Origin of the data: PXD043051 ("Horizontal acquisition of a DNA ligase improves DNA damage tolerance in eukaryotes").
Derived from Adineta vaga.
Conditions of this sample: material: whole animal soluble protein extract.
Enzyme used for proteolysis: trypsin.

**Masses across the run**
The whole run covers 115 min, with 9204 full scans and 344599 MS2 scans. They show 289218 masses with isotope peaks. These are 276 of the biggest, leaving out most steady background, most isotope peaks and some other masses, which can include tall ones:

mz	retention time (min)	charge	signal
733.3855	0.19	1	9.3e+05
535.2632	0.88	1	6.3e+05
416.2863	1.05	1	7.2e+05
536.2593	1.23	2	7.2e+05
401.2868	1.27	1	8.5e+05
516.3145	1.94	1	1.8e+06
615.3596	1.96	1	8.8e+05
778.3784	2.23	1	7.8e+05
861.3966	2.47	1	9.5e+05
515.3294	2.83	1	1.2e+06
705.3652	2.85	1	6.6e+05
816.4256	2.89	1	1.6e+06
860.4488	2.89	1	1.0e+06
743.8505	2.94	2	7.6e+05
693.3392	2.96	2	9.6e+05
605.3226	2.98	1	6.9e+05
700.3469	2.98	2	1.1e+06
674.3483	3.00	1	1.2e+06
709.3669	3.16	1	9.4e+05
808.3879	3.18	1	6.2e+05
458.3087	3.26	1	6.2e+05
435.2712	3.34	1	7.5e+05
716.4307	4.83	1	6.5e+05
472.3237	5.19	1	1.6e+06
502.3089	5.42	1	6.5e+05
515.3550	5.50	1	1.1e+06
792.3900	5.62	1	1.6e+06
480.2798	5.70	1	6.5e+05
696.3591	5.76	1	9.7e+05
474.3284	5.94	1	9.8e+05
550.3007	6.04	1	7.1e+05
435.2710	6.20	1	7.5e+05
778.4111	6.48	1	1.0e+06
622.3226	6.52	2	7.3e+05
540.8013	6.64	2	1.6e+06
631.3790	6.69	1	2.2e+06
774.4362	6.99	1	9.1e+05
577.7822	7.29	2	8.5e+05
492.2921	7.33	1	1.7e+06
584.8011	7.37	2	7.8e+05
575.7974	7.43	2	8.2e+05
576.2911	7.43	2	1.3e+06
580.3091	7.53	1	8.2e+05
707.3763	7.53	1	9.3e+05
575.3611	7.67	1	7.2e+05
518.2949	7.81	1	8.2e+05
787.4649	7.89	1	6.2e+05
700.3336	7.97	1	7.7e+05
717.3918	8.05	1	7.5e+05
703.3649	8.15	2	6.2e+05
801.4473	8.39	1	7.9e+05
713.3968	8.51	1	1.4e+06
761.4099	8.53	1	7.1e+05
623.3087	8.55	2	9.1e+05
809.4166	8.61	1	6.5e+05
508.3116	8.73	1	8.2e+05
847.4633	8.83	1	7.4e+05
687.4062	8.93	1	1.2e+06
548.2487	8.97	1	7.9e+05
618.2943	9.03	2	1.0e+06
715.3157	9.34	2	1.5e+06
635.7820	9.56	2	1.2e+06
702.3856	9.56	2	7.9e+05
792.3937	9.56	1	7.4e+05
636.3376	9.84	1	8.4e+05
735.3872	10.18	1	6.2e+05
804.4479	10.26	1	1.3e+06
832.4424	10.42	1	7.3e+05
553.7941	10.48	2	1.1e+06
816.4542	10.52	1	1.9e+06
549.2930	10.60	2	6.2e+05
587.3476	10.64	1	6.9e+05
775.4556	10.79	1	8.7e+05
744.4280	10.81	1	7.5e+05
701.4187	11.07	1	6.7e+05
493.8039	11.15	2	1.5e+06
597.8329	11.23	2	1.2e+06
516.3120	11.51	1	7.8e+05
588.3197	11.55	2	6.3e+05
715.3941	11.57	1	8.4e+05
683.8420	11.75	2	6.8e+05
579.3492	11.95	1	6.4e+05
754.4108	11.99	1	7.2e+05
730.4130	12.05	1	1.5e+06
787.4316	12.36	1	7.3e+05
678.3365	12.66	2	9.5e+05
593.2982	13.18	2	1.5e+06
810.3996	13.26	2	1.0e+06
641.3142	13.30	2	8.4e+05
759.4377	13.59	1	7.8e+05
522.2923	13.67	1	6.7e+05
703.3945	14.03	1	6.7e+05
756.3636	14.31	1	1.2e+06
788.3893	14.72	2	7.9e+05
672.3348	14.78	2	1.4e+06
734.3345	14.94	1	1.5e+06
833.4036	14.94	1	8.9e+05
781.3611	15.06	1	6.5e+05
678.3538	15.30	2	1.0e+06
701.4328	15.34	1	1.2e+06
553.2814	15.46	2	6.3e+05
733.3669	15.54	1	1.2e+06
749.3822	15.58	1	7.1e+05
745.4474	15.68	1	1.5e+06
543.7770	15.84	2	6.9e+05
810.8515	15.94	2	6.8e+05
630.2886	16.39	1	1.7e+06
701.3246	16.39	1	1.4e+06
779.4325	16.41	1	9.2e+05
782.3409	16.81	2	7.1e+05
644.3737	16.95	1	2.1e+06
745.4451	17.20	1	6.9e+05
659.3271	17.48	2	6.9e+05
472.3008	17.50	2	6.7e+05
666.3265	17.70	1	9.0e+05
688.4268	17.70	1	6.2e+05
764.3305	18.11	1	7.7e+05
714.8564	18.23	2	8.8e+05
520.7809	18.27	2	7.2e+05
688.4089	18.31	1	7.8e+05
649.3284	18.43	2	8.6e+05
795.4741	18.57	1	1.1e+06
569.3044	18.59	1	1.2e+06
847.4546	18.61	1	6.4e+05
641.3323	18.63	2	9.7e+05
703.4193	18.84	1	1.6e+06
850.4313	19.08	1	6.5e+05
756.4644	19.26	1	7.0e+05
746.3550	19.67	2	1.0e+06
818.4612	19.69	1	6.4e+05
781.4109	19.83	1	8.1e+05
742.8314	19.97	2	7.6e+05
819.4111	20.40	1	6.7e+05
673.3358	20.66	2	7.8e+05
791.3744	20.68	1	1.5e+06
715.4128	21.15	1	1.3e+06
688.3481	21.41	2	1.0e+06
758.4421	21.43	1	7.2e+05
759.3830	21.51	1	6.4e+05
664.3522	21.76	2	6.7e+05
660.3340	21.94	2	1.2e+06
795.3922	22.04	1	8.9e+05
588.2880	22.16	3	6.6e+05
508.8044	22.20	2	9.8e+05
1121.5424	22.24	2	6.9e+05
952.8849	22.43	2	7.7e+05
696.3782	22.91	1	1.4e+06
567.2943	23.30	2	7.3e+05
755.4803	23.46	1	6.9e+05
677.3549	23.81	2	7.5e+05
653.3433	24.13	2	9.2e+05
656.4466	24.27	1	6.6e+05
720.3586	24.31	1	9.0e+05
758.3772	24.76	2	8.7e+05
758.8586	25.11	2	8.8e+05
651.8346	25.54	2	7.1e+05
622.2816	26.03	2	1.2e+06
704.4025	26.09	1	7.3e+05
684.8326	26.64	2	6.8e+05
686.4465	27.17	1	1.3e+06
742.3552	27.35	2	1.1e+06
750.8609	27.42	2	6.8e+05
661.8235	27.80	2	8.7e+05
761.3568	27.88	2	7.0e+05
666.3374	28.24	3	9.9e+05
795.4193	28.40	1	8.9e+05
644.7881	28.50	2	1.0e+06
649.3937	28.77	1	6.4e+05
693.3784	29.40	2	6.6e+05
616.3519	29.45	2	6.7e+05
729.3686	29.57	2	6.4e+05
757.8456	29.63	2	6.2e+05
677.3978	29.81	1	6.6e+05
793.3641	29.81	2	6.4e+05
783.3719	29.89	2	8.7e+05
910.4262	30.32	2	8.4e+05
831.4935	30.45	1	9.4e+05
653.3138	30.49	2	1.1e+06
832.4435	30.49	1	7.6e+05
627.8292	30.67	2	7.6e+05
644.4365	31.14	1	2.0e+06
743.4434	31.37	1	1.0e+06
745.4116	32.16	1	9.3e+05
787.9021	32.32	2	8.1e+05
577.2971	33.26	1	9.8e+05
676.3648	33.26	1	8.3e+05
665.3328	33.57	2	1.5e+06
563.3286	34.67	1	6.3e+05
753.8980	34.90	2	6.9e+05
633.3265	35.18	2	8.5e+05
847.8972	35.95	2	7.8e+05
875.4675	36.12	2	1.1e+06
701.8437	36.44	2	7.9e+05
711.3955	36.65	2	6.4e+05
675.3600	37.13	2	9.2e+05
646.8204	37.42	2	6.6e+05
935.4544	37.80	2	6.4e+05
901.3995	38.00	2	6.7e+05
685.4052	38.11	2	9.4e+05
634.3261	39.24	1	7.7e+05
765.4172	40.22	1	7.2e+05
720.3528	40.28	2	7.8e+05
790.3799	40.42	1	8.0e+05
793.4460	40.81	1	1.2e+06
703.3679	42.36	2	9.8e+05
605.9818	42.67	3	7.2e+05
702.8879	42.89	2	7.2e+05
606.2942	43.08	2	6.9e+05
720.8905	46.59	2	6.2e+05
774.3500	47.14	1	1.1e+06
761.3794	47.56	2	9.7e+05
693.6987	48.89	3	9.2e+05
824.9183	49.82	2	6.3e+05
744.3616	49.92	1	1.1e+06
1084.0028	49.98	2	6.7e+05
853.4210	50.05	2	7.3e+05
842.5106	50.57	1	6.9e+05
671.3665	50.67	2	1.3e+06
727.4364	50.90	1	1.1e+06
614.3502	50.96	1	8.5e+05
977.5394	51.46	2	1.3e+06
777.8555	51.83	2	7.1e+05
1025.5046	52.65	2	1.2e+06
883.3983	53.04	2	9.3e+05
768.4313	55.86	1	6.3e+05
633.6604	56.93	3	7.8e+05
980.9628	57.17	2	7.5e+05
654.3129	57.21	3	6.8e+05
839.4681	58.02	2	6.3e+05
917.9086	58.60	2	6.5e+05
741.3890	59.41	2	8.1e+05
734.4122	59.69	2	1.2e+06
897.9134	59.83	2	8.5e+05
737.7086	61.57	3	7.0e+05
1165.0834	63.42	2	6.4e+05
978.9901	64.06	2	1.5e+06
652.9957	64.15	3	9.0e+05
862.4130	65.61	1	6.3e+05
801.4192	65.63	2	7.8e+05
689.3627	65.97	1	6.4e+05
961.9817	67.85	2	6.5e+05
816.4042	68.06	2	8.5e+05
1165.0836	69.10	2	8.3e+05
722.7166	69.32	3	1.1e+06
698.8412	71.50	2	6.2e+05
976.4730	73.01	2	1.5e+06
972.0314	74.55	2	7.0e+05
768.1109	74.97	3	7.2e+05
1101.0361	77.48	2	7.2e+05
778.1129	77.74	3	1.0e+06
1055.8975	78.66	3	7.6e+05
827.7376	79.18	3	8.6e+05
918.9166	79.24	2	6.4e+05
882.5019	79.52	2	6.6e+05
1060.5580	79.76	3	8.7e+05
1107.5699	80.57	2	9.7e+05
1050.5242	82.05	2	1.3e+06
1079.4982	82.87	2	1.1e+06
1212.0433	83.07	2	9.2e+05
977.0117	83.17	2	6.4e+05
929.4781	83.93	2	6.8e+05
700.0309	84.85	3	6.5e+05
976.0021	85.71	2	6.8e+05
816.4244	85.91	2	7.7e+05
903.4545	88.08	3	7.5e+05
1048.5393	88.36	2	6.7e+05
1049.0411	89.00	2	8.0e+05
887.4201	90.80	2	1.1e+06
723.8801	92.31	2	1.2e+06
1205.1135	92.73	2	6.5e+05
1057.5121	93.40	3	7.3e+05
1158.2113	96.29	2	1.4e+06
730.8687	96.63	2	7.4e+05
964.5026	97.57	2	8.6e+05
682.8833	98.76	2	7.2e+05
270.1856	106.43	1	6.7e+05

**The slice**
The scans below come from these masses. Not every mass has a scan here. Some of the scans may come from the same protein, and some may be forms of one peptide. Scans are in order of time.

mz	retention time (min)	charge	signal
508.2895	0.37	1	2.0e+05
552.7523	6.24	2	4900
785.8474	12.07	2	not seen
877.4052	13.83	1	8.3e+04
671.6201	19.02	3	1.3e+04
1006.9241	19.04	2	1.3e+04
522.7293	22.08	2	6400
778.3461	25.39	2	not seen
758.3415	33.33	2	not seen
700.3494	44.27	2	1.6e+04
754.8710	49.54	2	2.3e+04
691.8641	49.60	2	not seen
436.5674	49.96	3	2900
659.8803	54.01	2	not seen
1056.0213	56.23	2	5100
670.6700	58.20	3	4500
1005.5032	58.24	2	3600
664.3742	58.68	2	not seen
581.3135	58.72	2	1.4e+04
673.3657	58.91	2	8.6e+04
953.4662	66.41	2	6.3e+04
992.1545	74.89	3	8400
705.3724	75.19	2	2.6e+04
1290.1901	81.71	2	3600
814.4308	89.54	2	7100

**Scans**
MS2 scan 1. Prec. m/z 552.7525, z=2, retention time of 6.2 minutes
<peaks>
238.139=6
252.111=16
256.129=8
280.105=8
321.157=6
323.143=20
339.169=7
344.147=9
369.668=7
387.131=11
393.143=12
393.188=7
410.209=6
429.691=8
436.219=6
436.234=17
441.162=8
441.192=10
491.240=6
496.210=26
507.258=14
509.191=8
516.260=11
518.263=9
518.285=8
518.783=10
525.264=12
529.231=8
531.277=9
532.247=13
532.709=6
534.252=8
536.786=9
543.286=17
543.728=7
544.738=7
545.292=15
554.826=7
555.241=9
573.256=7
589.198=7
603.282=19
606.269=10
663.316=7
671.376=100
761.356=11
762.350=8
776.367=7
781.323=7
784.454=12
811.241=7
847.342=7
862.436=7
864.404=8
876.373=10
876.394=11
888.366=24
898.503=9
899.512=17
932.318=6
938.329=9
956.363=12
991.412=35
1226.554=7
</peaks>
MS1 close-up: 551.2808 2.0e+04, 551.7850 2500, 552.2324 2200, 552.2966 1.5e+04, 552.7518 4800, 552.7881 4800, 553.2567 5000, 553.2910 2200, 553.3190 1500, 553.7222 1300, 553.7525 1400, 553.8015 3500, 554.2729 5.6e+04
Assigned peaks: 532.247 [y4] | 603.282 [y5] | 761.356 [y7] | 876.373 [y8] | 991.412 [y9] | 496.210 [y9 2+] | 344.147 [b3] | 573.256 [b6] | 429.691 [y8-H2O 2+] | 555.241 [b6-H2O]
Peptide call: LDDGTADQNR
Confidence: 70%

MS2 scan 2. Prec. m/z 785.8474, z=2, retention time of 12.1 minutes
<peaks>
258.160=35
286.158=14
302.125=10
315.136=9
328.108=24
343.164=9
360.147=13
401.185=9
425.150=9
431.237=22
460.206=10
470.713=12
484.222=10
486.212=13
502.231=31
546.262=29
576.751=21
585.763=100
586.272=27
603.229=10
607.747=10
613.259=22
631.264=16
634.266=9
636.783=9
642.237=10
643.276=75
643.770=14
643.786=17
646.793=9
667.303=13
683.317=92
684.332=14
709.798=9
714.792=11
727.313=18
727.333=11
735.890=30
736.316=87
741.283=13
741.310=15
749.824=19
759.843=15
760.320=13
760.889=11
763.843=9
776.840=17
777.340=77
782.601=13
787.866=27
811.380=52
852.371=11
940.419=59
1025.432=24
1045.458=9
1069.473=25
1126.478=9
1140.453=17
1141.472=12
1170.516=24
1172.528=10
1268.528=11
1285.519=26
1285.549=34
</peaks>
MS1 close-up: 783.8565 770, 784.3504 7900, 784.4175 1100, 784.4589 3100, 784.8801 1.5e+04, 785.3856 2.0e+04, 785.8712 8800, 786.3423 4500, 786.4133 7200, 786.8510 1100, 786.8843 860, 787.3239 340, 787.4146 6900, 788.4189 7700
Assigned peaks: 431.237 [y3] | 546.262 [y4] | 683.317 [y5] | 811.380 [y6] | 940.419 [y7] | 470.713 [y7 2+] | 1069.473 [y8] | 1170.516 [y9] | 585.763 [y9 2+] | 1285.549 [y10] | 643.276 [y10 2+] | 736.316 [y11 2+] | 286.158 [b2] | 401.185 [b3] | 502.231 [b4] | 631.264 [b5] | 760.320 [b6] | 1025.432 [b8] | 1140.453 [b9] | 1268.528 [b10] | 576.751 [y9-H2O 2+] | 634.266 [y10-H2O 2+] | 727.313 [y11-H2O 2+] | 484.222 [b4-H2O] | 613.259 [b5-H2O] | 258.160 [a2] | 776.840 [parent-H2O 2+] | 777.340 [parent-NH3 2+]
Peptide call: VWDTEEQHDQQR
Confidence: 99%

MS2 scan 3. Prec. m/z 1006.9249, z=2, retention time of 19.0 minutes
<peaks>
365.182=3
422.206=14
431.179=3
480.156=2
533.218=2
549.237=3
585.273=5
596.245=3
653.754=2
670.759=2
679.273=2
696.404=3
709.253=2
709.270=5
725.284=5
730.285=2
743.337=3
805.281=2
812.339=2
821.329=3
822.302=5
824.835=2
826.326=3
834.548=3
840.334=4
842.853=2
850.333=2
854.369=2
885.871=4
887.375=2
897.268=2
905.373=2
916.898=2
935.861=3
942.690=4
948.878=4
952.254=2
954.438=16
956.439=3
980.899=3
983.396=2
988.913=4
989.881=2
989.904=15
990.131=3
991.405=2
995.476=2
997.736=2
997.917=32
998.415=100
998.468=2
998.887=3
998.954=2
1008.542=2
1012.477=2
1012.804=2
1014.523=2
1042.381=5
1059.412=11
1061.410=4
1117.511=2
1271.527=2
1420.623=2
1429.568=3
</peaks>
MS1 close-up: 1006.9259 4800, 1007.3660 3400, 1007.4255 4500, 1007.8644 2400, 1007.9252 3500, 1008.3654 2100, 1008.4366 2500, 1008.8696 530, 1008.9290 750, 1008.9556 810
Assigned peaks: 365.182 [y3] | 422.206 [y4] | 585.273 [y5] | 743.337 [y7] | 954.438 [y9] | 885.871 [y16 2+] | 596.245 [b5] | 725.284 [b6] | 1059.412 [b9] | 679.273 [b12 2+] | 824.835 [b15 2+] | 1271.527 [y12-NH3] | 822.302 [b7-NH3] | 1042.381 [b9-NH3] | 670.759 [b12-NH3 2+] | 997.917 [parent-H2O 2+] | 998.415 [parent-NH3 2+]
Peptide call: QNSHQ[Deamidated]ENGYPNSAYGMSK
Confidence: 75%
Lower-ranked matches: QN[Deamidated]SHQENGYPNSAYGMSK (15%)
Too few site-determining ions to place the modification firmly.

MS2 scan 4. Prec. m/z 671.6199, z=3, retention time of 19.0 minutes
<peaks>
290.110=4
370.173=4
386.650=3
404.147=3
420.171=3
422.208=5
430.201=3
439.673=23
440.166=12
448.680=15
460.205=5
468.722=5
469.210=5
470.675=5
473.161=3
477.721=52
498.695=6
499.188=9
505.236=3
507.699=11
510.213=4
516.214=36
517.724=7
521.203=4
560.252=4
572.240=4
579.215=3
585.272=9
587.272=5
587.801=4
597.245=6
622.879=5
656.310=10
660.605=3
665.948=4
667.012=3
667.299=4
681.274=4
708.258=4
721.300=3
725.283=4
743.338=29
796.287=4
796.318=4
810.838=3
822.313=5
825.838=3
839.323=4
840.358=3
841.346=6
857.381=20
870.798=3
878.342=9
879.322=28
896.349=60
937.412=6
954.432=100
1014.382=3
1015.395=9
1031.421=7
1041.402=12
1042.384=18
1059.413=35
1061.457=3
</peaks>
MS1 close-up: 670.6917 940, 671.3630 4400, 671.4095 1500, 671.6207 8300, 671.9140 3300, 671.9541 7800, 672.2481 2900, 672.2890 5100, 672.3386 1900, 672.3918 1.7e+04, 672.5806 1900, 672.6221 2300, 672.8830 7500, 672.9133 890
Assigned peaks: 422.208 [y4] | 585.272 [y5] | 656.310 [y6] | 743.338 [y7] | 857.381 [y8] | 954.432 [y9] | 477.721 [y9 2+] | 725.283 [b6] | 839.323 [b7] | 420.171 [b7 2+] | 896.349 [b8] | 448.680 [b8 2+] | 1059.413 [b9] | 796.318 [b14 2+] | 840.358 [y8-NH3] | 937.412 [y9-NH3] | 468.722 [y9-H2O 2+] | 469.210 [y9-NH3 2+] | 579.215 [b5-NH3] | 290.110 [b5-NH3 2+] | 708.258 [b6-NH3] | 822.313 [b7-NH3] | 878.342 [b8-H2O] | 879.322 [b8-NH3] | 439.673 [b8-H2O 2+] | 440.166 [b8-NH3 2+] | 1041.402 [b9-H2O] | 1042.384 [b9-NH3] | 521.203 [b9-H2O 2+] | 1031.421 [a9] | 665.948 [parent-NH3 3+] | 370.173 [internal PNSA]
Peptide call: QN[Deamidated]SHQENGYPNSAYGMSK
Confidence: 60%
Lower-ranked matches: QNSHQ[Deamidated]ENGYPNSAYGMSK (30%)
Too few site-determining ions to place the modification firmly.

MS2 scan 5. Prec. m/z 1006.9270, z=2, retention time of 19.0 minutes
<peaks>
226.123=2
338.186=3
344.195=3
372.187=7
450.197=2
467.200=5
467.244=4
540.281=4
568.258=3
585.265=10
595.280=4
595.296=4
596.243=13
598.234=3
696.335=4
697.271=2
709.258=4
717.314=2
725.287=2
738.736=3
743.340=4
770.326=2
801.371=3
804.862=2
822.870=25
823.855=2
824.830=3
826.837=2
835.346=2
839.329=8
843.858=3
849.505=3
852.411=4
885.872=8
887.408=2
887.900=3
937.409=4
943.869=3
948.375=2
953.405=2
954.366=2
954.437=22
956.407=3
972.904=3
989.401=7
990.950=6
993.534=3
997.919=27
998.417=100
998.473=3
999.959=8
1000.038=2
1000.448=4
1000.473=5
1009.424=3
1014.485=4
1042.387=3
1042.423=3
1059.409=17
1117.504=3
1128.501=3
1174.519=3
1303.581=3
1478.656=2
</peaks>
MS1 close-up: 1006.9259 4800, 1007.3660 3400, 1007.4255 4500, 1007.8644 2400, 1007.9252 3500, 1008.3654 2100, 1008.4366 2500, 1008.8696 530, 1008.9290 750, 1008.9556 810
Assigned peaks: 585.265 [y5] | 743.340 [y7] | 954.437 [y9] | 1117.504 [y10] | 1174.519 [y11] | 885.872 [y16 2+] | 467.200 [b4] | 596.243 [b5] | 725.287 [b6] | 839.329 [b7] | 1059.409 [b9] | 824.830 [b15 2+] | 937.409 [y9-NH3] | 1042.387 [b9-NH3] | 997.919 [parent-H2O 2+] | 998.417 [parent-NH3 2+]
Peptide call: QNSHQ[Deamidated]ENGYPNSAYGMSK
Confidence: 95%

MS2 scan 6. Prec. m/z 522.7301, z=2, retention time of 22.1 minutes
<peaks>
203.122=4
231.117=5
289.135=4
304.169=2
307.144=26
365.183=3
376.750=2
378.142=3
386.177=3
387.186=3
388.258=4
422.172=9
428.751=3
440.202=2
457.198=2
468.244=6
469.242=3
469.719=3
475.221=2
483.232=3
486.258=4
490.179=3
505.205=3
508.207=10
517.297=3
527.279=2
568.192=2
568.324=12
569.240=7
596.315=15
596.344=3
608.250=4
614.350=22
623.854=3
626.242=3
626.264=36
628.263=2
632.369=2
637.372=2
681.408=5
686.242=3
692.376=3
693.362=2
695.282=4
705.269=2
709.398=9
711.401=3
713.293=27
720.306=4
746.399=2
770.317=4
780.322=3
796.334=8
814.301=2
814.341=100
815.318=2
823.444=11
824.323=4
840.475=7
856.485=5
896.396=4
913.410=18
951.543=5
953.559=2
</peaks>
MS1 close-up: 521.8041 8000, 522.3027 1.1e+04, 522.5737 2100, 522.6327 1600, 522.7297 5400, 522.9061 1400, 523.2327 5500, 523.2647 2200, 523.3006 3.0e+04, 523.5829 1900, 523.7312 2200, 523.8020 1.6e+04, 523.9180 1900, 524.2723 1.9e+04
Assigned peaks: 307.144 [y2] | 422.172 [y3] | 569.240 [y4] | 626.264 [y5] | 713.293 [y6] | 814.341 [y7] | 913.410 [y8] | 231.117 [b2] | 289.135 [y2-H2O] | 608.250 [y5-H2O] | 695.282 [y6-H2O] | 796.334 [y7-H2O] | 720.306 [b7-H2O] | 203.122 [a2] | 304.169 [a3]
Peptide call: MVTSGFDC[Carbamidomethyl]K
Confidence: 99%

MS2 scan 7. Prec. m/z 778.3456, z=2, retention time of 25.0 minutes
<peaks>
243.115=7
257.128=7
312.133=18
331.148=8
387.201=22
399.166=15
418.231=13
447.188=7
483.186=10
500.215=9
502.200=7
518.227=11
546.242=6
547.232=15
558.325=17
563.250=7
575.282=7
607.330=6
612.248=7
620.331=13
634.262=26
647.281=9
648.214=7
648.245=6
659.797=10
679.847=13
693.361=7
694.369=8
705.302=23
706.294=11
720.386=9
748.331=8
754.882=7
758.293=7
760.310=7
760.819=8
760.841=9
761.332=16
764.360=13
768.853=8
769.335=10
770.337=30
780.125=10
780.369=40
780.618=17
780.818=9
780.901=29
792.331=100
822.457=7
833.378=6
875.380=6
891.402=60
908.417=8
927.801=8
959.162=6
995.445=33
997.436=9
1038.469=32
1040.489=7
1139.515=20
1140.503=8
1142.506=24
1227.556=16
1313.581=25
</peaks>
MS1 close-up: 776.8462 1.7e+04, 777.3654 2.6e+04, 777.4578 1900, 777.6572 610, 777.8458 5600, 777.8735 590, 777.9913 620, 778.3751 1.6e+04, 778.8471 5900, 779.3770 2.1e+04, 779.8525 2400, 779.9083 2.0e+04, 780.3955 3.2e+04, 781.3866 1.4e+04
Assigned peaks: 387.201 [y3] | 547.232 [y4] | 634.262 [y5] | 705.302 [y6] | 792.331 [y7] | 891.402 [y8] | 1038.469 [y9] | 1139.515 [y10] | 1313.581 [y12] | 518.227 [b5] | 764.360 [b7] | 312.133 [b3-H2O] | 399.166 [b4-H2O] | 500.215 [b5-H2O] | 647.281 [b6-H2O] | 833.378 [b8-H2O] | 769.335 [parent-H2O 2+]
Peptide call: NQSSTFVSASC[Carbamidomethyl]PDR
Confidence: 99%

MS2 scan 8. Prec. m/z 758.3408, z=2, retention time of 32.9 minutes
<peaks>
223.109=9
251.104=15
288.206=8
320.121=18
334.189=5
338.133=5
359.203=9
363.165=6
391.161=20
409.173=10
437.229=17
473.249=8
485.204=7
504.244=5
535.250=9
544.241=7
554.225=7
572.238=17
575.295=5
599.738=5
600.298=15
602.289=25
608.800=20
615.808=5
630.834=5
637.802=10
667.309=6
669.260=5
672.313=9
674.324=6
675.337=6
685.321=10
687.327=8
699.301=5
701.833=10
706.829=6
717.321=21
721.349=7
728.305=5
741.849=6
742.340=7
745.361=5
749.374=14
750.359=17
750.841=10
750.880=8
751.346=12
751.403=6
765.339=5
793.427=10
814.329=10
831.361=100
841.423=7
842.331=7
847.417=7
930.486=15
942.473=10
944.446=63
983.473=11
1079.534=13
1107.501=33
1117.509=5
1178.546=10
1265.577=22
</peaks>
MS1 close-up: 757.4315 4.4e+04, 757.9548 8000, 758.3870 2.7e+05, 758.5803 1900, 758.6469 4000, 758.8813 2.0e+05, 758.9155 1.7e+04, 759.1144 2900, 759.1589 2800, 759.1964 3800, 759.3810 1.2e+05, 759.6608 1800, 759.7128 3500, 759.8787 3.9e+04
Assigned peaks: 359.203 [y3] | 473.249 [y4] | 602.289 [y5] | 717.321 [y6] | 831.361 [y7] | 944.446 [y8] | 1107.501 [y9] | 1178.546 [y10] | 1265.577 [y11] | 251.104 [b2] | 338.133 [b3] | 409.173 [b4] | 572.238 [b5] | 685.321 [b6] | 699.301 [y6-H2O] | 814.329 [y7-NH3] | 320.121 [b3-H2O] | 391.161 [b4-H2O] | 554.225 [b5-H2O] | 667.309 [b6-H2O] | 223.109 [a2] | 544.241 [a5] | 485.204 [internal YSAY]
Peptide call: SYSAYLNDENSPR
Confidence: 99%

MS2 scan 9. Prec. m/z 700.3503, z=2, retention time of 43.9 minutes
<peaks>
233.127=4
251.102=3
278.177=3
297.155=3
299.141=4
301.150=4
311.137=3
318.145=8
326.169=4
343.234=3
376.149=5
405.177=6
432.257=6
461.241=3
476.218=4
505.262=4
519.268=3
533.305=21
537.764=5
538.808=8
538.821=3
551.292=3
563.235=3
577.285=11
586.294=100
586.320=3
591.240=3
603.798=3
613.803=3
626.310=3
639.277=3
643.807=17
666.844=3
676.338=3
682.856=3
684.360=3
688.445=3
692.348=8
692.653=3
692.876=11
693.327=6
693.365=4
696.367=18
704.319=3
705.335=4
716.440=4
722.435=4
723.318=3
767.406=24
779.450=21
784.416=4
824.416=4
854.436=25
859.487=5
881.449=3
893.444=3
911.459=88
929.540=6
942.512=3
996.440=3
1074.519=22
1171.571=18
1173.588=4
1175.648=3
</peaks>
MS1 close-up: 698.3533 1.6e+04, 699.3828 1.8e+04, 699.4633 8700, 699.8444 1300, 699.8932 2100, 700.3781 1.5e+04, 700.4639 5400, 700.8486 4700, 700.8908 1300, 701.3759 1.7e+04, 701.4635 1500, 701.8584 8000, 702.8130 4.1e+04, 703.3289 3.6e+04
Assigned peaks: 432.257 [y4] | 533.305 [y5] | 696.367 [y6] | 767.406 [y7] | 854.436 [y8] | 911.459 [y9] | 1074.519 [y10] | 537.764 [y10 2+] | 1171.571 [y11] | 586.294 [y11 2+] | 643.807 [y12 2+] | 326.169 [b3] | 704.319 [b7] | 893.444 [y9-H2O] | 577.285 [y11-H2O 2+] | 318.145 [internal PYG] | 376.149 [internal DPY] | 405.177 [internal PYGS] | 476.218 [internal PYGSA] | 639.277 [internal PYGSAY]
Peptide call: LDPYGSAYTSGIR
Confidence: 99%

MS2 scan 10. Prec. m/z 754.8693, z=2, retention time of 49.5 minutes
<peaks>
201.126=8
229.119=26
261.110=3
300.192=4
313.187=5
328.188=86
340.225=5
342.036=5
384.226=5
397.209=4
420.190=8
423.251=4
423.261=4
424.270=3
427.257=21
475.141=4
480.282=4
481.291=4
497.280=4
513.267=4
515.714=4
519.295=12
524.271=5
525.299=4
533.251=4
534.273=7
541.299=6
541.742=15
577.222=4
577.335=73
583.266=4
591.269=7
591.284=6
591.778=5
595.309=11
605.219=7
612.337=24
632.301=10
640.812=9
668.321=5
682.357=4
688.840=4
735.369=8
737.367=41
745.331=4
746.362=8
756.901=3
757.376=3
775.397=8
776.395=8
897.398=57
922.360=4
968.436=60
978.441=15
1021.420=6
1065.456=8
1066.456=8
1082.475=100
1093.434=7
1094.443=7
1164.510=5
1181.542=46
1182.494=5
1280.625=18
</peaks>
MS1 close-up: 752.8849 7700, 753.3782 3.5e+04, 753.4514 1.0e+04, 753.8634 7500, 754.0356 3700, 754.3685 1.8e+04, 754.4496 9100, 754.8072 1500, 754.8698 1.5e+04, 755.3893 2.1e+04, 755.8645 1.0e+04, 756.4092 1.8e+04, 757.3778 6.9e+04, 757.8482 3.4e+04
Assigned peaks: 423.261 [y3] | 480.282 [y4] | 577.335 [y5] | 737.367 [y6] | 897.398 [y7] | 968.436 [y8] | 1082.475 [y9] | 541.742 [y9 2+] | 1181.542 [y10] | 1280.625 [y11] | 640.812 [y11 2+] | 229.119 [b2] | 328.188 [b3] | 427.257 [b4] | 541.299 [b5] | 612.337 [b6] | 1065.456 [y9-NH3] | 1164.510 [y10-NH3] | 632.301 [y11-NH3 2+] | 688.840 [y12-NH3 2+] | 524.271 [b5-NH3] | 595.309 [b6-NH3] | 201.126 [a2] | 300.192 [a3] | 313.187 [internal VVN] | 384.226 [internal VVNA] | 475.141 [internal C[Carbamidomethyl]C[Carbamidomethyl]PG] | 1066.456 [y9-NH3 M+1]
Peptide call: DIVVNAC[Carbamidomethyl]C[Carbamidomethyl]PGYIK
Confidence: 99%

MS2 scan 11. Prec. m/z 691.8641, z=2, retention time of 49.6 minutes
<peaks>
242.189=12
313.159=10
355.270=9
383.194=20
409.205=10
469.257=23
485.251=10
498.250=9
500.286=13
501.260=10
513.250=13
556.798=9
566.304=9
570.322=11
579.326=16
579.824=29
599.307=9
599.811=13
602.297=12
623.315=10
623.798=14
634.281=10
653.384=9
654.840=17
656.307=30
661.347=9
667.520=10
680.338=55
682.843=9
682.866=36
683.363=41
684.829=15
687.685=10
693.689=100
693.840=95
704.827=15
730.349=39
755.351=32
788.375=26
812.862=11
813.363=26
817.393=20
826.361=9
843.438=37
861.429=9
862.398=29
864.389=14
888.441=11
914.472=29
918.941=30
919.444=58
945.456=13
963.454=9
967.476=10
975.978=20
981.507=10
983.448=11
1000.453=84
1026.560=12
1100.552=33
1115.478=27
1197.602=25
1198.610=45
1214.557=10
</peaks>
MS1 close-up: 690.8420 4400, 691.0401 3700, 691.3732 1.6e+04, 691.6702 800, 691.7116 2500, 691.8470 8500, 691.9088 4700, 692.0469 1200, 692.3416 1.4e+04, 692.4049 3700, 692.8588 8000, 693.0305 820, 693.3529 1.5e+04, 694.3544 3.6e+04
Assigned peaks: 730.349 [y6] | 843.438 [y7] | 914.472 [y8] | 1100.552 [y9] | 1197.602 [y10] | 599.307 [y10 2+] | 469.257 [b3] | 653.384 [b5] | 682.866 [parent-H2O 2+] | 599.811 [y10 2+ M+1] | 683.363 [parent-H2O 2+ M+1]
Peptide call: K[Carbamidomethyl]PWALTFSYGR
Confidence: 90%

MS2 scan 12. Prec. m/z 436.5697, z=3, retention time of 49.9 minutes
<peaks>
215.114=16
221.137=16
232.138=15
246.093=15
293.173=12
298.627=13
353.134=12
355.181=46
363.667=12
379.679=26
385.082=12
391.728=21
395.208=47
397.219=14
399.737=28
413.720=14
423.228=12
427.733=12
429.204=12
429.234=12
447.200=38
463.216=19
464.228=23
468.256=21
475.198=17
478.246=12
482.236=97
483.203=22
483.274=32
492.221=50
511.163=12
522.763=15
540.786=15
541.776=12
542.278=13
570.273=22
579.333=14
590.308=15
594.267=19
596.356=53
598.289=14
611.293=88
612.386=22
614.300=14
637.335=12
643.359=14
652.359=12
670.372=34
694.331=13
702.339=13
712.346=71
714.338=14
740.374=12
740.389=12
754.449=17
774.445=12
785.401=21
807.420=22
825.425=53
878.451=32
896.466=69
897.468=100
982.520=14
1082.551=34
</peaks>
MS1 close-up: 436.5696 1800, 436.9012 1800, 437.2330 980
Assigned peaks: 232.138 [y2] | 395.208 [y3] | 464.228 [y4] | 611.293 [y5] | 712.346 [y6] | 825.425 [y7] | 896.466 [y8] | 1082.551 [y9] | 541.776 [y9 2+] | 590.308 [y10 2+] | 483.274 [b4] | 596.356 [b5] | 215.114 [y2-NH3] | 447.200 [y4-NH3] | 594.267 [y5-NH3] | 694.331 [y6-H2O] | 807.420 [y7-H2O] | 878.451 [y8-H2O] | 579.333 [b5-NH3] | 355.181 [internal PWA] | 542.278 [y9 2+ M+1]
Peptide call: KPWALTFS[Dehydrated]YGR
Confidence: 85%

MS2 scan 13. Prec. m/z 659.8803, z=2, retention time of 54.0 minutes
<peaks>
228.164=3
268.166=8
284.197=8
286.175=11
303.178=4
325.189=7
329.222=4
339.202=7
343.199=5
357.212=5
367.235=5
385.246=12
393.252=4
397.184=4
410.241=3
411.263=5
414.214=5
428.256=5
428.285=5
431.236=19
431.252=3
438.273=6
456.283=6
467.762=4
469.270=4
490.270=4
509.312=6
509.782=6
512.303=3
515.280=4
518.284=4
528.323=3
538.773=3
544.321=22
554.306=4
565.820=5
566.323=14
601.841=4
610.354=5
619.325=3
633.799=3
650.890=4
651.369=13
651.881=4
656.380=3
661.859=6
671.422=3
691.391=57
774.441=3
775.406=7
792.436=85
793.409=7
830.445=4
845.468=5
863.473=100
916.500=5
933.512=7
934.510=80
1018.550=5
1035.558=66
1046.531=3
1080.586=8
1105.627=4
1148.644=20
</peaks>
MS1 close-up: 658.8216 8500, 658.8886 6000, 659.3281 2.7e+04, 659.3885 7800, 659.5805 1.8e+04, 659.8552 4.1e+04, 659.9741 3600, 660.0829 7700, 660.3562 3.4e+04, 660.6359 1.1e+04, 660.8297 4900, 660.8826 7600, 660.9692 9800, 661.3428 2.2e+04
Assigned peaks: 303.178 [y2] | 431.236 [y3] | 544.321 [y4] | 691.391 [y5] | 792.436 [y6] | 863.473 [y7] | 934.510 [y8] | 467.762 [y8 2+] | 1035.558 [y9] | 518.284 [y9 2+] | 1148.644 [y10] | 284.197 [b3] | 385.246 [b4] | 456.283 [b5] | 414.214 [y3-NH3] | 775.406 [y6-NH3] | 845.468 [y7-H2O] | 916.500 [y8-H2O] | 565.820 [y10-H2O 2+] | 367.235 [b4-H2O] | 438.273 [b5-H2O] | 509.312 [b6-H2O] | 428.285 [a5] | 651.369 [parent-NH3 2+] | 268.166 [internal ALT-H2O] | 286.175 [internal ALT] | 357.212 [internal ALTA] | 490.270 [internal TFIQ]
Peptide call: VALTAATFIQQR
Confidence: 99%

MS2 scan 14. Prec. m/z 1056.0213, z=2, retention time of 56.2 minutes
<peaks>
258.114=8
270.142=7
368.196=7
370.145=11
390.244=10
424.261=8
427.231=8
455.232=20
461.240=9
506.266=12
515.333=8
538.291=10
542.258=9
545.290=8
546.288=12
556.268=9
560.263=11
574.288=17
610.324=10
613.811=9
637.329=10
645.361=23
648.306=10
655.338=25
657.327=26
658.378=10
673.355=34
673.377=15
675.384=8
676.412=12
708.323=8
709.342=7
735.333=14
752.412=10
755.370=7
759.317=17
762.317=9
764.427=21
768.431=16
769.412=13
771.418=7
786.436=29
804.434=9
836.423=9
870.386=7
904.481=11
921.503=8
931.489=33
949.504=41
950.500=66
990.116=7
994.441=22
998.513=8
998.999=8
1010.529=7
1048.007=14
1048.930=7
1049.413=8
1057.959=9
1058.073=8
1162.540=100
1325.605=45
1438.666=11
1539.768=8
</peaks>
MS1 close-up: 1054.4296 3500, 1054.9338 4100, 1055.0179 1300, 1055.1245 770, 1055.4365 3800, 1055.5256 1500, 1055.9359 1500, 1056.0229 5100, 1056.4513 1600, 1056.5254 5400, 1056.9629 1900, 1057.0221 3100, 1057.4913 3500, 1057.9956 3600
Assigned peaks: 648.306 [y5] | 735.333 [y6] | 994.441 [y9] | 1162.540 [y11] | 1325.605 [y12] | 1438.666 [y13] | 574.288 [b6] | 673.355 [b7] | 786.436 [b8] | 949.504 [b9] | 368.196 [b4-H2O] | 455.232 [b5-H2O] | 556.268 [b6-H2O] | 655.338 [b7-H2O] | 768.431 [b8-H2O] | 769.412 [b8-NH3] | 931.489 [b9-H2O] | 546.288 [a6] | 645.361 [a7] | 921.503 [a9]
Peptide call: IGQSSTVLYPATGTSEDWAK
Confidence: 90%

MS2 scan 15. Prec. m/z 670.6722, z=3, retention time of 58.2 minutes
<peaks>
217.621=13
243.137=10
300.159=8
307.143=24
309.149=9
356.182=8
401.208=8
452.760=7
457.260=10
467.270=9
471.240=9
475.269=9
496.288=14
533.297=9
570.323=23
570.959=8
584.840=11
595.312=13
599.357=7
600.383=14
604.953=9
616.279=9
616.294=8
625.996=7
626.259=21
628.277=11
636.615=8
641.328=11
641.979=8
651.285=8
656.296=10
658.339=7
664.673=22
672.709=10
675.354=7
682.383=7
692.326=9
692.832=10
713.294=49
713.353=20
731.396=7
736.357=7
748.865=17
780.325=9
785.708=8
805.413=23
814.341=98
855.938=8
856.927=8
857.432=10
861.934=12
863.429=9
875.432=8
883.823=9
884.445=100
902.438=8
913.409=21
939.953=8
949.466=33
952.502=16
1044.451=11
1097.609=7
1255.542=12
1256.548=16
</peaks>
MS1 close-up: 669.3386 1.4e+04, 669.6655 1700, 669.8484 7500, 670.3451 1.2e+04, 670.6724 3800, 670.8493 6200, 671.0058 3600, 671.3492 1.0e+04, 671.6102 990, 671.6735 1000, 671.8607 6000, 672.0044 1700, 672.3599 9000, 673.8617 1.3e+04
Against scan 6, the neutral mass is about 965.55 Da heavier. Recurring here: that scan's y2, y5, y6, y7 and y8.
Assigned peaks: 307.143 [y2] | 626.259 [y5] | 713.294 [y6] | 814.341 [y7] | 913.409 [y8] | 1044.451 [y9] | 1255.542 [y11] | 628.277 [y11 2+] | 692.326 [y12 2+] | 748.865 [y13 2+] | 805.413 [y14 2+] | 855.938 [y15 2+] | 570.959 [y15 3+] | 884.445 [y16 2+] | 243.137 [b2] | 300.159 [b3] | 401.208 [b4] | 1097.609 [b10] | 875.432 [y16-H2O 2+] | 939.953 [y17-H2O 2+] | 475.269 [b9-NH3 2+] | 664.673 [parent-H2O 3+] | 471.240 [internal KPNM] | 692.832 [y12 2+ M+1] | 1256.548 [y11 M+1]
Peptide call: LEGTLLKPNMVTSGFDC[Carbamidomethyl]K
Confidence: 99%

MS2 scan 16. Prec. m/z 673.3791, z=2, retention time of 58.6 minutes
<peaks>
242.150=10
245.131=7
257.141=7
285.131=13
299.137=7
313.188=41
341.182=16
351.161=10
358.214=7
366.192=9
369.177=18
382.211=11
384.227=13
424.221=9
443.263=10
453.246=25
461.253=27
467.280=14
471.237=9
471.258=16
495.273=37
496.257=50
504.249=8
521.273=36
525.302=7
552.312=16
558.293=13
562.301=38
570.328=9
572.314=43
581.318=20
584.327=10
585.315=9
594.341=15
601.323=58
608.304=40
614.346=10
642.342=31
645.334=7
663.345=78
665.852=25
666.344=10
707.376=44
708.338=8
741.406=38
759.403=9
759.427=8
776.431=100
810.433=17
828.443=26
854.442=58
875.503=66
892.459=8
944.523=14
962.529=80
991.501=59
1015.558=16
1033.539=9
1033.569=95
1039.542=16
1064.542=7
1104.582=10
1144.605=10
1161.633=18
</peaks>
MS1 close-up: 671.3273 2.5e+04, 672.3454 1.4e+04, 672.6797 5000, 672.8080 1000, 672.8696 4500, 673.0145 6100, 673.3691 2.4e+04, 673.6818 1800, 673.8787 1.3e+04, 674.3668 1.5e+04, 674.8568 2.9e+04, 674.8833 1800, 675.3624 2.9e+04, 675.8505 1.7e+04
Assigned peaks: 461.253 [y4] | 562.301 [y5] | 663.345 [y6] | 776.431 [y7] | 875.503 [y8] | 962.529 [y9] | 1033.569 [y10] | 1161.633 [y11] | 581.318 [y11 2+] | 313.188 [b3] | 384.227 [b4] | 471.258 [b5] | 570.328 [b6] | 645.334 [y6-H2O] | 759.403 [y7-NH3] | 944.523 [y9-H2O] | 1015.558 [y10-H2O] | 1144.605 [y11-NH3] | 572.314 [y11-H2O 2+] | 453.246 [b5-H2O] | 552.312 [b6-H2O] | 443.263 [a5] | 242.150 [internal LQ]
Peptide call: ALQASVLTTWAGK
Confidence: 99%

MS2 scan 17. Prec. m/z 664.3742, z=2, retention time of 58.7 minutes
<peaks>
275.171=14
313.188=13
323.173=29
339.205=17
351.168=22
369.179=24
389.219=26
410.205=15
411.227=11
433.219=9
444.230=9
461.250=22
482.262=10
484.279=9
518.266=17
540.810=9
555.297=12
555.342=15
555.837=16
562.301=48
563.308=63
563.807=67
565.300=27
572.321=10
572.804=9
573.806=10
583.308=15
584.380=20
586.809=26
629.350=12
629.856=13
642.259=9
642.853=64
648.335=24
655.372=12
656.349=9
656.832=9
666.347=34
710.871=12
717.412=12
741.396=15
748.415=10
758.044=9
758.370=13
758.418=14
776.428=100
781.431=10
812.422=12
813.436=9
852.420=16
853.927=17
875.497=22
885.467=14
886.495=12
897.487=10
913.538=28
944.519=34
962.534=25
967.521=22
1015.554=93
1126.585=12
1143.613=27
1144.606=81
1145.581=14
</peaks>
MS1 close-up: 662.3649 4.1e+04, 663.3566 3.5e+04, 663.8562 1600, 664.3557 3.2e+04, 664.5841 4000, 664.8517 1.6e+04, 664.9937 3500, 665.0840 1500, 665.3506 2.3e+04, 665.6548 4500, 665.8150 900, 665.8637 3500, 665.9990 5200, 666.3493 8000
Compared with scan 16, the neutral mass is about 18.01 Da lighter. The peaks in common include scan 16's b3, y4, y5, y7 and y8. Moved by the same mass: that scan's y9 to 944.519, y10 to 1015.554, y11 to 1143.613.
Assigned peaks: 275.171 [y3] | 461.250 [y4] | 562.301 [y5] | 776.428 [y7] | 875.497 [y8] | 944.519 [y9] | 1015.554 [y10] | 1143.613 [y11] | 313.188 [b3] | 323.173 [y6-H2O 2+] | 758.418 [y7-H2O] | 1126.585 [y11-NH3] | 563.308 [y11-H2O 2+] | 655.372 [parent-H2O 2+] | 563.807 [y11-H2O 2+ M+1]
Peptide call: ALQAS[Dehydrated]VLTTWAGK
Confidence: 85%

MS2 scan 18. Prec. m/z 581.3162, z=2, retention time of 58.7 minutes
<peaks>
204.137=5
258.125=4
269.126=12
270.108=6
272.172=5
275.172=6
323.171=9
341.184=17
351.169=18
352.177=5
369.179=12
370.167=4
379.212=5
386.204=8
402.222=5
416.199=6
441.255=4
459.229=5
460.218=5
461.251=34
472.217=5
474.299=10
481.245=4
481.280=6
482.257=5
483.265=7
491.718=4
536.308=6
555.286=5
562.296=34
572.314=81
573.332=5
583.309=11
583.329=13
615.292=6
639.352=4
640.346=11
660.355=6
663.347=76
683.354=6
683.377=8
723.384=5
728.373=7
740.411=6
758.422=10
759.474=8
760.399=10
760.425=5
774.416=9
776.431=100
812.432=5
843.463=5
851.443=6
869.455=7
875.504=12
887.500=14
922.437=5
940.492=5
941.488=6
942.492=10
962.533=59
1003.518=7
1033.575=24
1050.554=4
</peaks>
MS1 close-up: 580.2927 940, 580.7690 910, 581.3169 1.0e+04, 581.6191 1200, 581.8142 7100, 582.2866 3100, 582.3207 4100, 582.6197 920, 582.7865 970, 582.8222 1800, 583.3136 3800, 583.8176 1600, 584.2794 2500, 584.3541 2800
Relative to scan 16, this peptide measures about 184.13 Da lighter. Recurring here: scan 16's y4, y5, y6, y7, y8, y9 and y10. Shifted by that mass: scan 16's b6 to 386.204 (b4 here).
Assigned peaks: 204.137 [y2] | 275.172 [y3] | 461.251 [y4] | 562.296 [y5] | 663.347 [y6] | 776.431 [y7] | 875.504 [y8] | 962.533 [y9] | 1033.575 [y10] | 386.204 [b4] | 323.171 [y6-H2O 2+] | 758.422 [y7-H2O] | 269.126 [b3-H2O] | 270.108 [b3-NH3] | 369.179 [b4-NH3] | 481.280 [b5-H2O] | 482.257 [b5-NH3] | 583.309 [b6-NH3] | 683.377 [b7-H2O] | 869.455 [b8-H2O] | 940.492 [b9-H2O] | 572.314 [parent-H2O 2+] | 258.125 [internal WA] | 460.218 [internal TTWA]
Peptide call: QASVLTTWAGK
Confidence: 99%

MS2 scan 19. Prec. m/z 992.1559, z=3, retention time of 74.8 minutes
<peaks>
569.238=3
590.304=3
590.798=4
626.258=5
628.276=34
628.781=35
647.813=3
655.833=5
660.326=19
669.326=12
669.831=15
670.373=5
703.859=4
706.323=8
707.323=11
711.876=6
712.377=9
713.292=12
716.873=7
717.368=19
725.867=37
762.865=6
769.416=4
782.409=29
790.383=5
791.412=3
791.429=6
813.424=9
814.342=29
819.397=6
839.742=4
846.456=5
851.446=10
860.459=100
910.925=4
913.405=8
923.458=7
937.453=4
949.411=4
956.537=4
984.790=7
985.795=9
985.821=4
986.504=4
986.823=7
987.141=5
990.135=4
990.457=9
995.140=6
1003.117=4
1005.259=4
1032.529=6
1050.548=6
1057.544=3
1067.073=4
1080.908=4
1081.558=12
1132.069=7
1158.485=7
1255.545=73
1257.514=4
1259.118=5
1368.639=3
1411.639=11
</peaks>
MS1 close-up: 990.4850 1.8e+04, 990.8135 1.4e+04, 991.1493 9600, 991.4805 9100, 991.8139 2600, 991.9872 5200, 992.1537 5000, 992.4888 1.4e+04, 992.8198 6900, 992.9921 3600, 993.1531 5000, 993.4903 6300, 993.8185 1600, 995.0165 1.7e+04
Compared with scan 15, the neutral mass is about 964.45 Da heavier. The peaks in common include that scan's y5, y6, y7, y8, y11 and y11 2+.
Assigned peaks: 569.238 [y4] | 626.258 [y5] | 713.292 [y6] | 814.342 [y7] | 913.405 [y8] | 1158.485 [y10] | 1255.545 [y11] | 628.276 [y11 2+] | 1411.639 [y12] | 706.323 [y12 2+] | 762.865 [y13 2+] | 819.397 [y14 2+] | 790.383 [b7] | 937.453 [b8] | 1050.548 [b9] | 590.304 [b10 2+] | 669.326 [b12 2+] | 725.867 [b13 2+] | 782.409 [b14 2+] | 860.459 [b15 2+] | 1032.529 [b9-H2O] | 660.326 [b12-H2O 2+] | 716.873 [b13-H2O 2+] | 851.446 [b15-H2O 2+] | 628.781 [y11 2+ M+1] | 669.831 [b12 2+ M+1]
Peptide call: SLSEHHVFLEGTLLK[Formyl]PNMVTSGFDC[Carbamidomethyl]K
Confidence: 90%

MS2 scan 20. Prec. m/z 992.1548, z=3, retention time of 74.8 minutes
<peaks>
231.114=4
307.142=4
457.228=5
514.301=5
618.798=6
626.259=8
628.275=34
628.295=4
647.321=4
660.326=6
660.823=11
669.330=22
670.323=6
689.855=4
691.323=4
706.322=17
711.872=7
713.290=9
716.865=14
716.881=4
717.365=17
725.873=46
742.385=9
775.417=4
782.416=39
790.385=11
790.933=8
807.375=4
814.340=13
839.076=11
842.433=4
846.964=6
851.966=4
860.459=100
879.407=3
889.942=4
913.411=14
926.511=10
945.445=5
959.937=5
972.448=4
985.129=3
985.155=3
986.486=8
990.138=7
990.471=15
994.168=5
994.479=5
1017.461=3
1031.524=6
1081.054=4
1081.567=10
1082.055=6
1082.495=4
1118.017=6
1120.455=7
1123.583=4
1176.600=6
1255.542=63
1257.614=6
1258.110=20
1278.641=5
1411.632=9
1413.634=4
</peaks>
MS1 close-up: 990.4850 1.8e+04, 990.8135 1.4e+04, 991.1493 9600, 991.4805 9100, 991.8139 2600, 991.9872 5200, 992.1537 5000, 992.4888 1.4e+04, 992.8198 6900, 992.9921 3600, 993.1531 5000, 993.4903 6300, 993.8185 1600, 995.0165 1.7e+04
Assigned peaks: 307.142 [y2] | 626.259 [y5] | 713.290 [y6] | 814.340 [y7] | 913.411 [y8] | 1255.542 [y11] | 628.275 [y11 2+] | 1411.632 [y12] | 706.322 [y12 2+] | 691.323 [b6] | 790.385 [b7] | 618.798 [b11 2+] | 669.330 [b12 2+] | 725.873 [b13 2+] | 782.416 [b14 2+] | 860.459 [b15 2+] | 1031.524 [b18 2+] | 1081.054 [b19 2+] | 889.942 [y16-NH3 2+] | 660.326 [b12-H2O 2+] | 716.865 [b13-H2O 2+] | 986.486 [parent-NH3 3+] | 231.114 [internal MV] | 717.365 [b13-H2O 2+ M+1]
Peptide call: SLSEHHVFLEGTLLK[Formyl]PNMVTSGFDC[Carbamidomethyl]K
Confidence: 40%

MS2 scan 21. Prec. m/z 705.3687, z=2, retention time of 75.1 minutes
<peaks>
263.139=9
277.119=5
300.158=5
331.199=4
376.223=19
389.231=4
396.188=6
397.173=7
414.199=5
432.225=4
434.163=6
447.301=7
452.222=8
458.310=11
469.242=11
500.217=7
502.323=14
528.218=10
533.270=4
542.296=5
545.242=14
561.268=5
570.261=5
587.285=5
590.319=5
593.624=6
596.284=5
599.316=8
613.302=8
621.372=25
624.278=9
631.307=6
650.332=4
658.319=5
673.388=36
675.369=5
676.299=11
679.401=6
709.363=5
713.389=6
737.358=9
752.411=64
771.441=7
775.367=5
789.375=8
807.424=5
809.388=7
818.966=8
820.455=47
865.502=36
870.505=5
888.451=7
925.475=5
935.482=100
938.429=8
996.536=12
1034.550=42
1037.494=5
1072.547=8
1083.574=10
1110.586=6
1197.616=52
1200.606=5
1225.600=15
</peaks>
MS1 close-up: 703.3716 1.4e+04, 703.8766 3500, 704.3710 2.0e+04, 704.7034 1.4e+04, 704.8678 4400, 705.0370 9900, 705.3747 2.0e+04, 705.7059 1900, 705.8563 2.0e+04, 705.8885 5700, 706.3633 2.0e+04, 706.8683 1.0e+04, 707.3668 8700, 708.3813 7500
Assigned peaks: 458.310 [y4] | 621.372 [y5] | 752.411 [y6] | 865.502 [y7] | 996.536 [y8] | 1110.586 [y9] | 1225.600 [y10] | 613.302 [y10 2+] | 300.158 [b3] | 414.199 [b4] | 545.242 [b5] | 658.319 [b6] | 789.375 [b7] | 396.188 [b4-H2O] | 397.173 [b4-NH3] | 528.218 [b5-NH3]
Peptide call: LADNMIMYGLIR
Confidence: 99%
Looks chimeric with: IVYVDFGNIEIK (2+, m/z 705.39): 376.223 [b3] | 502.323 [y4] | 590.319 [b5] | 673.388 [y6] | 820.455 [y7] | 935.482 [y8] | 1034.550 [y9] | 1197.616 [y10]

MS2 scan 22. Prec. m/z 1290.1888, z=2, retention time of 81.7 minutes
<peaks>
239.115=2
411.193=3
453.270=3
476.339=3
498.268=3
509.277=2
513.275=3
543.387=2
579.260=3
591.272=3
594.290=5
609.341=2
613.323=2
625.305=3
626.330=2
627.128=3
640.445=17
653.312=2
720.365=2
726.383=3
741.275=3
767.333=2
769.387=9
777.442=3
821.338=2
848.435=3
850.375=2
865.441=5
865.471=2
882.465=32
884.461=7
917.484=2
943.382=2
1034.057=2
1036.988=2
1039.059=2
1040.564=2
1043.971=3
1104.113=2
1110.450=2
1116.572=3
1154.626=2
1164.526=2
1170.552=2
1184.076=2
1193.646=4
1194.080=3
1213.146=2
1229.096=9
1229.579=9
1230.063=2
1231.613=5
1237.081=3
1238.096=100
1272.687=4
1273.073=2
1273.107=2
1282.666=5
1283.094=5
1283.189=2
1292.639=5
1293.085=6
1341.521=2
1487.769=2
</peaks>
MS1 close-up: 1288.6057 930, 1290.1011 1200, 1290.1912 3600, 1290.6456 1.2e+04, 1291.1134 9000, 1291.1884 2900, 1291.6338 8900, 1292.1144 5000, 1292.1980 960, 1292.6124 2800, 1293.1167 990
Assigned peaks: none
Peptide call: no confident match

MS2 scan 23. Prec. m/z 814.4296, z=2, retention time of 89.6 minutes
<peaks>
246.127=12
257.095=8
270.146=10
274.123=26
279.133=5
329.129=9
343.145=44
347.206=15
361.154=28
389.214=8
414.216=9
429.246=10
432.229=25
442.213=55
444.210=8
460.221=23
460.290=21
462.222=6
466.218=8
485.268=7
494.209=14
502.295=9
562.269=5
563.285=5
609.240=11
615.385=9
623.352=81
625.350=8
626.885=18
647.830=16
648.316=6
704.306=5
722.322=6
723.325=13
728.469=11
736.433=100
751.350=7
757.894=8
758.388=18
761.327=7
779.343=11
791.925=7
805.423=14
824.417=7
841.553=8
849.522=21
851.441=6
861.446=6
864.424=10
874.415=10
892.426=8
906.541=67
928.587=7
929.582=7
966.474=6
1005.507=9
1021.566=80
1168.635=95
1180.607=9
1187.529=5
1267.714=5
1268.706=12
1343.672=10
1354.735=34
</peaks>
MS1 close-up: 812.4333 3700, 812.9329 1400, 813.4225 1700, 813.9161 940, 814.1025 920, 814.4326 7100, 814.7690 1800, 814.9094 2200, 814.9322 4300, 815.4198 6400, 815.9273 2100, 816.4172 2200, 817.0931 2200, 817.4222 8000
Assigned peaks: 347.206 [y3] | 460.290 [y4] | 623.352 [y5] | 736.433 [y6] | 849.522 [y7] | 906.541 [y8] | 1021.566 [y9] | 1168.635 [y10] | 1267.714 [y11] | 1354.735 [y12] | 757.894 [y13 2+] | 274.123 [b2] | 361.154 [b3] | 460.221 [b4] | 722.322 [b6] | 779.343 [b7] | 892.426 [b8] | 1005.507 [b9] | 625.350 [y11-H2O 2+] | 343.145 [b3-H2O] | 442.213 [b4-H2O] | 704.306 [b6-H2O] | 761.327 [b7-H2O] | 874.415 [b8-H2O] | 246.127 [a2] | 432.229 [a4] | 751.350 [a7] | 805.423 [parent-H2O 2+] | 494.209 [internal C[Carbamidomethyl]SVF]
Peptide call: LC[Carbamidomethyl]SVFDGIIYLTAR
Confidence: 99%

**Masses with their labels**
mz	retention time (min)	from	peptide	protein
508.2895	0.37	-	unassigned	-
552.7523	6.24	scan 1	LDDGTADQNR (uncertain)	DEP domain-containing protein (A0A814DG03), if the peptide is right
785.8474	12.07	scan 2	VWDTEEQHDQQR	Zinc carboxypeptidase (B3W001)
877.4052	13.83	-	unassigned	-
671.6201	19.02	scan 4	QN[Deamidated]SHQENGYPNSAYGMSK (site uncertain)	carbonyl reductase (NADPH) (A0A813UR17)
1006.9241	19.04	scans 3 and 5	QNSHQ[Deamidated]ENGYPNSAYGMSK	carbonyl reductase (NADPH) (A0A813UR17)
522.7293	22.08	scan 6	MVTSGFDC[Carbamidomethyl]K	Fructose-bisphosphate aldolase (A0A814YPG0)
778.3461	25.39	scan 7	NQSSTFVSASC[Carbamidomethyl]PDR	DEP domain-containing protein (A0A814DG03)
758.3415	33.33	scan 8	SYSAYLNDENSPR	DEP domain-containing protein (A0A814DG03)
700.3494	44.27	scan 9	LDPYGSAYTSGIR	DEP domain-containing protein (A0A814DG03)
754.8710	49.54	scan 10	DIVVNAC[Carbamidomethyl]C[Carbamidomethyl]PGYIK	carbonyl reductase (NADPH) (A0A813UR17)
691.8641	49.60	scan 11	K[Carbamidomethyl]PWALTFSYGR	Fructose-bisphosphate aldolase (A0A814YPG0)
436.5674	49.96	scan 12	KPWALTFS[Dehydrated]YGR	Fructose-bisphosphate aldolase (A0A814YPG0)
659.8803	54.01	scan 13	VALTAATFIQQR	carbonyl reductase (NADPH) (A0A813UR17)
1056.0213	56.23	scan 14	IGQSSTVLYPATGTSEDWAK	Zinc carboxypeptidase (B3W001)
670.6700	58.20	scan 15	LEGTLLKPNMVTSGFDC[Carbamidomethyl]K	Fructose-bisphosphate aldolase (A0A814YPG0)
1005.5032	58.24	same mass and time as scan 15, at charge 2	LEGTLLKPNMVTSGFDC[Carbamidomethyl]K	Fructose-bisphosphate aldolase (A0A814YPG0)
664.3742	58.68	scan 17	ALQAS[Dehydrated]VLTTWAGK	Fructose-bisphosphate aldolase (A0A814YPG0)
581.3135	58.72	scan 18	QASVLTTWAGK	Fructose-bisphosphate aldolase (A0A814YPG0)
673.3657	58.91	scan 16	ALQASVLTTWAGK	Fructose-bisphosphate aldolase (A0A814YPG0)
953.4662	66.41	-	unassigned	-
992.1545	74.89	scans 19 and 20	SLSEHHVFLEGTLLK[Formyl]PNMVTSGFDC[Carbamidomethyl]K	Fructose-bisphosphate aldolase (A0A814YPG0)
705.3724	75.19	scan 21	LADNMIMYGLIR	DEP domain-containing protein (A0A814DG03)
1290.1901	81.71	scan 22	unassigned	-
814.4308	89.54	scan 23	LC[Carbamidomethyl]SVFDGIIYLTAR	carbonyl reductase (NADPH) (A0A813UR17)

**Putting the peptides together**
- Scans 2 and 14: 2 peptides of Zinc carboxypeptidase (B3W001, Adineta vaga). These scans cover residues 364-375 and 487-506 of its 573 residues.
- Scans 3, 4, 5, 10, 13 and 23: 4 peptides of carbonyl reductase (NADPH) (EDS130_LOCUS6342, A0A813UR17, Adineta ricciae). These scans cover residues 30-43, 189-218 and 227-239 of its 286 residues.
- Scans 6, 11, 12, 15, 16, 17, 18 and 19: 6 peptides of Fructose-bisphosphate aldolase (EDS130_LOCUS27075, A0A814YPG0, Adineta ricciae). These scans cover residues 263-288 and 341-364 of its 410 residues. Scan 20 may belong here too.
- Scans 7, 8, 9 and 21: 4 peptides of DEP domain-containing protein (EDS130_LOCUS12689, A0A814DG03, Adineta ricciae). These scans cover residues 124-136, 285-296, 362-375 and 549-561 of its 724 residues. Scan 1 may belong here too.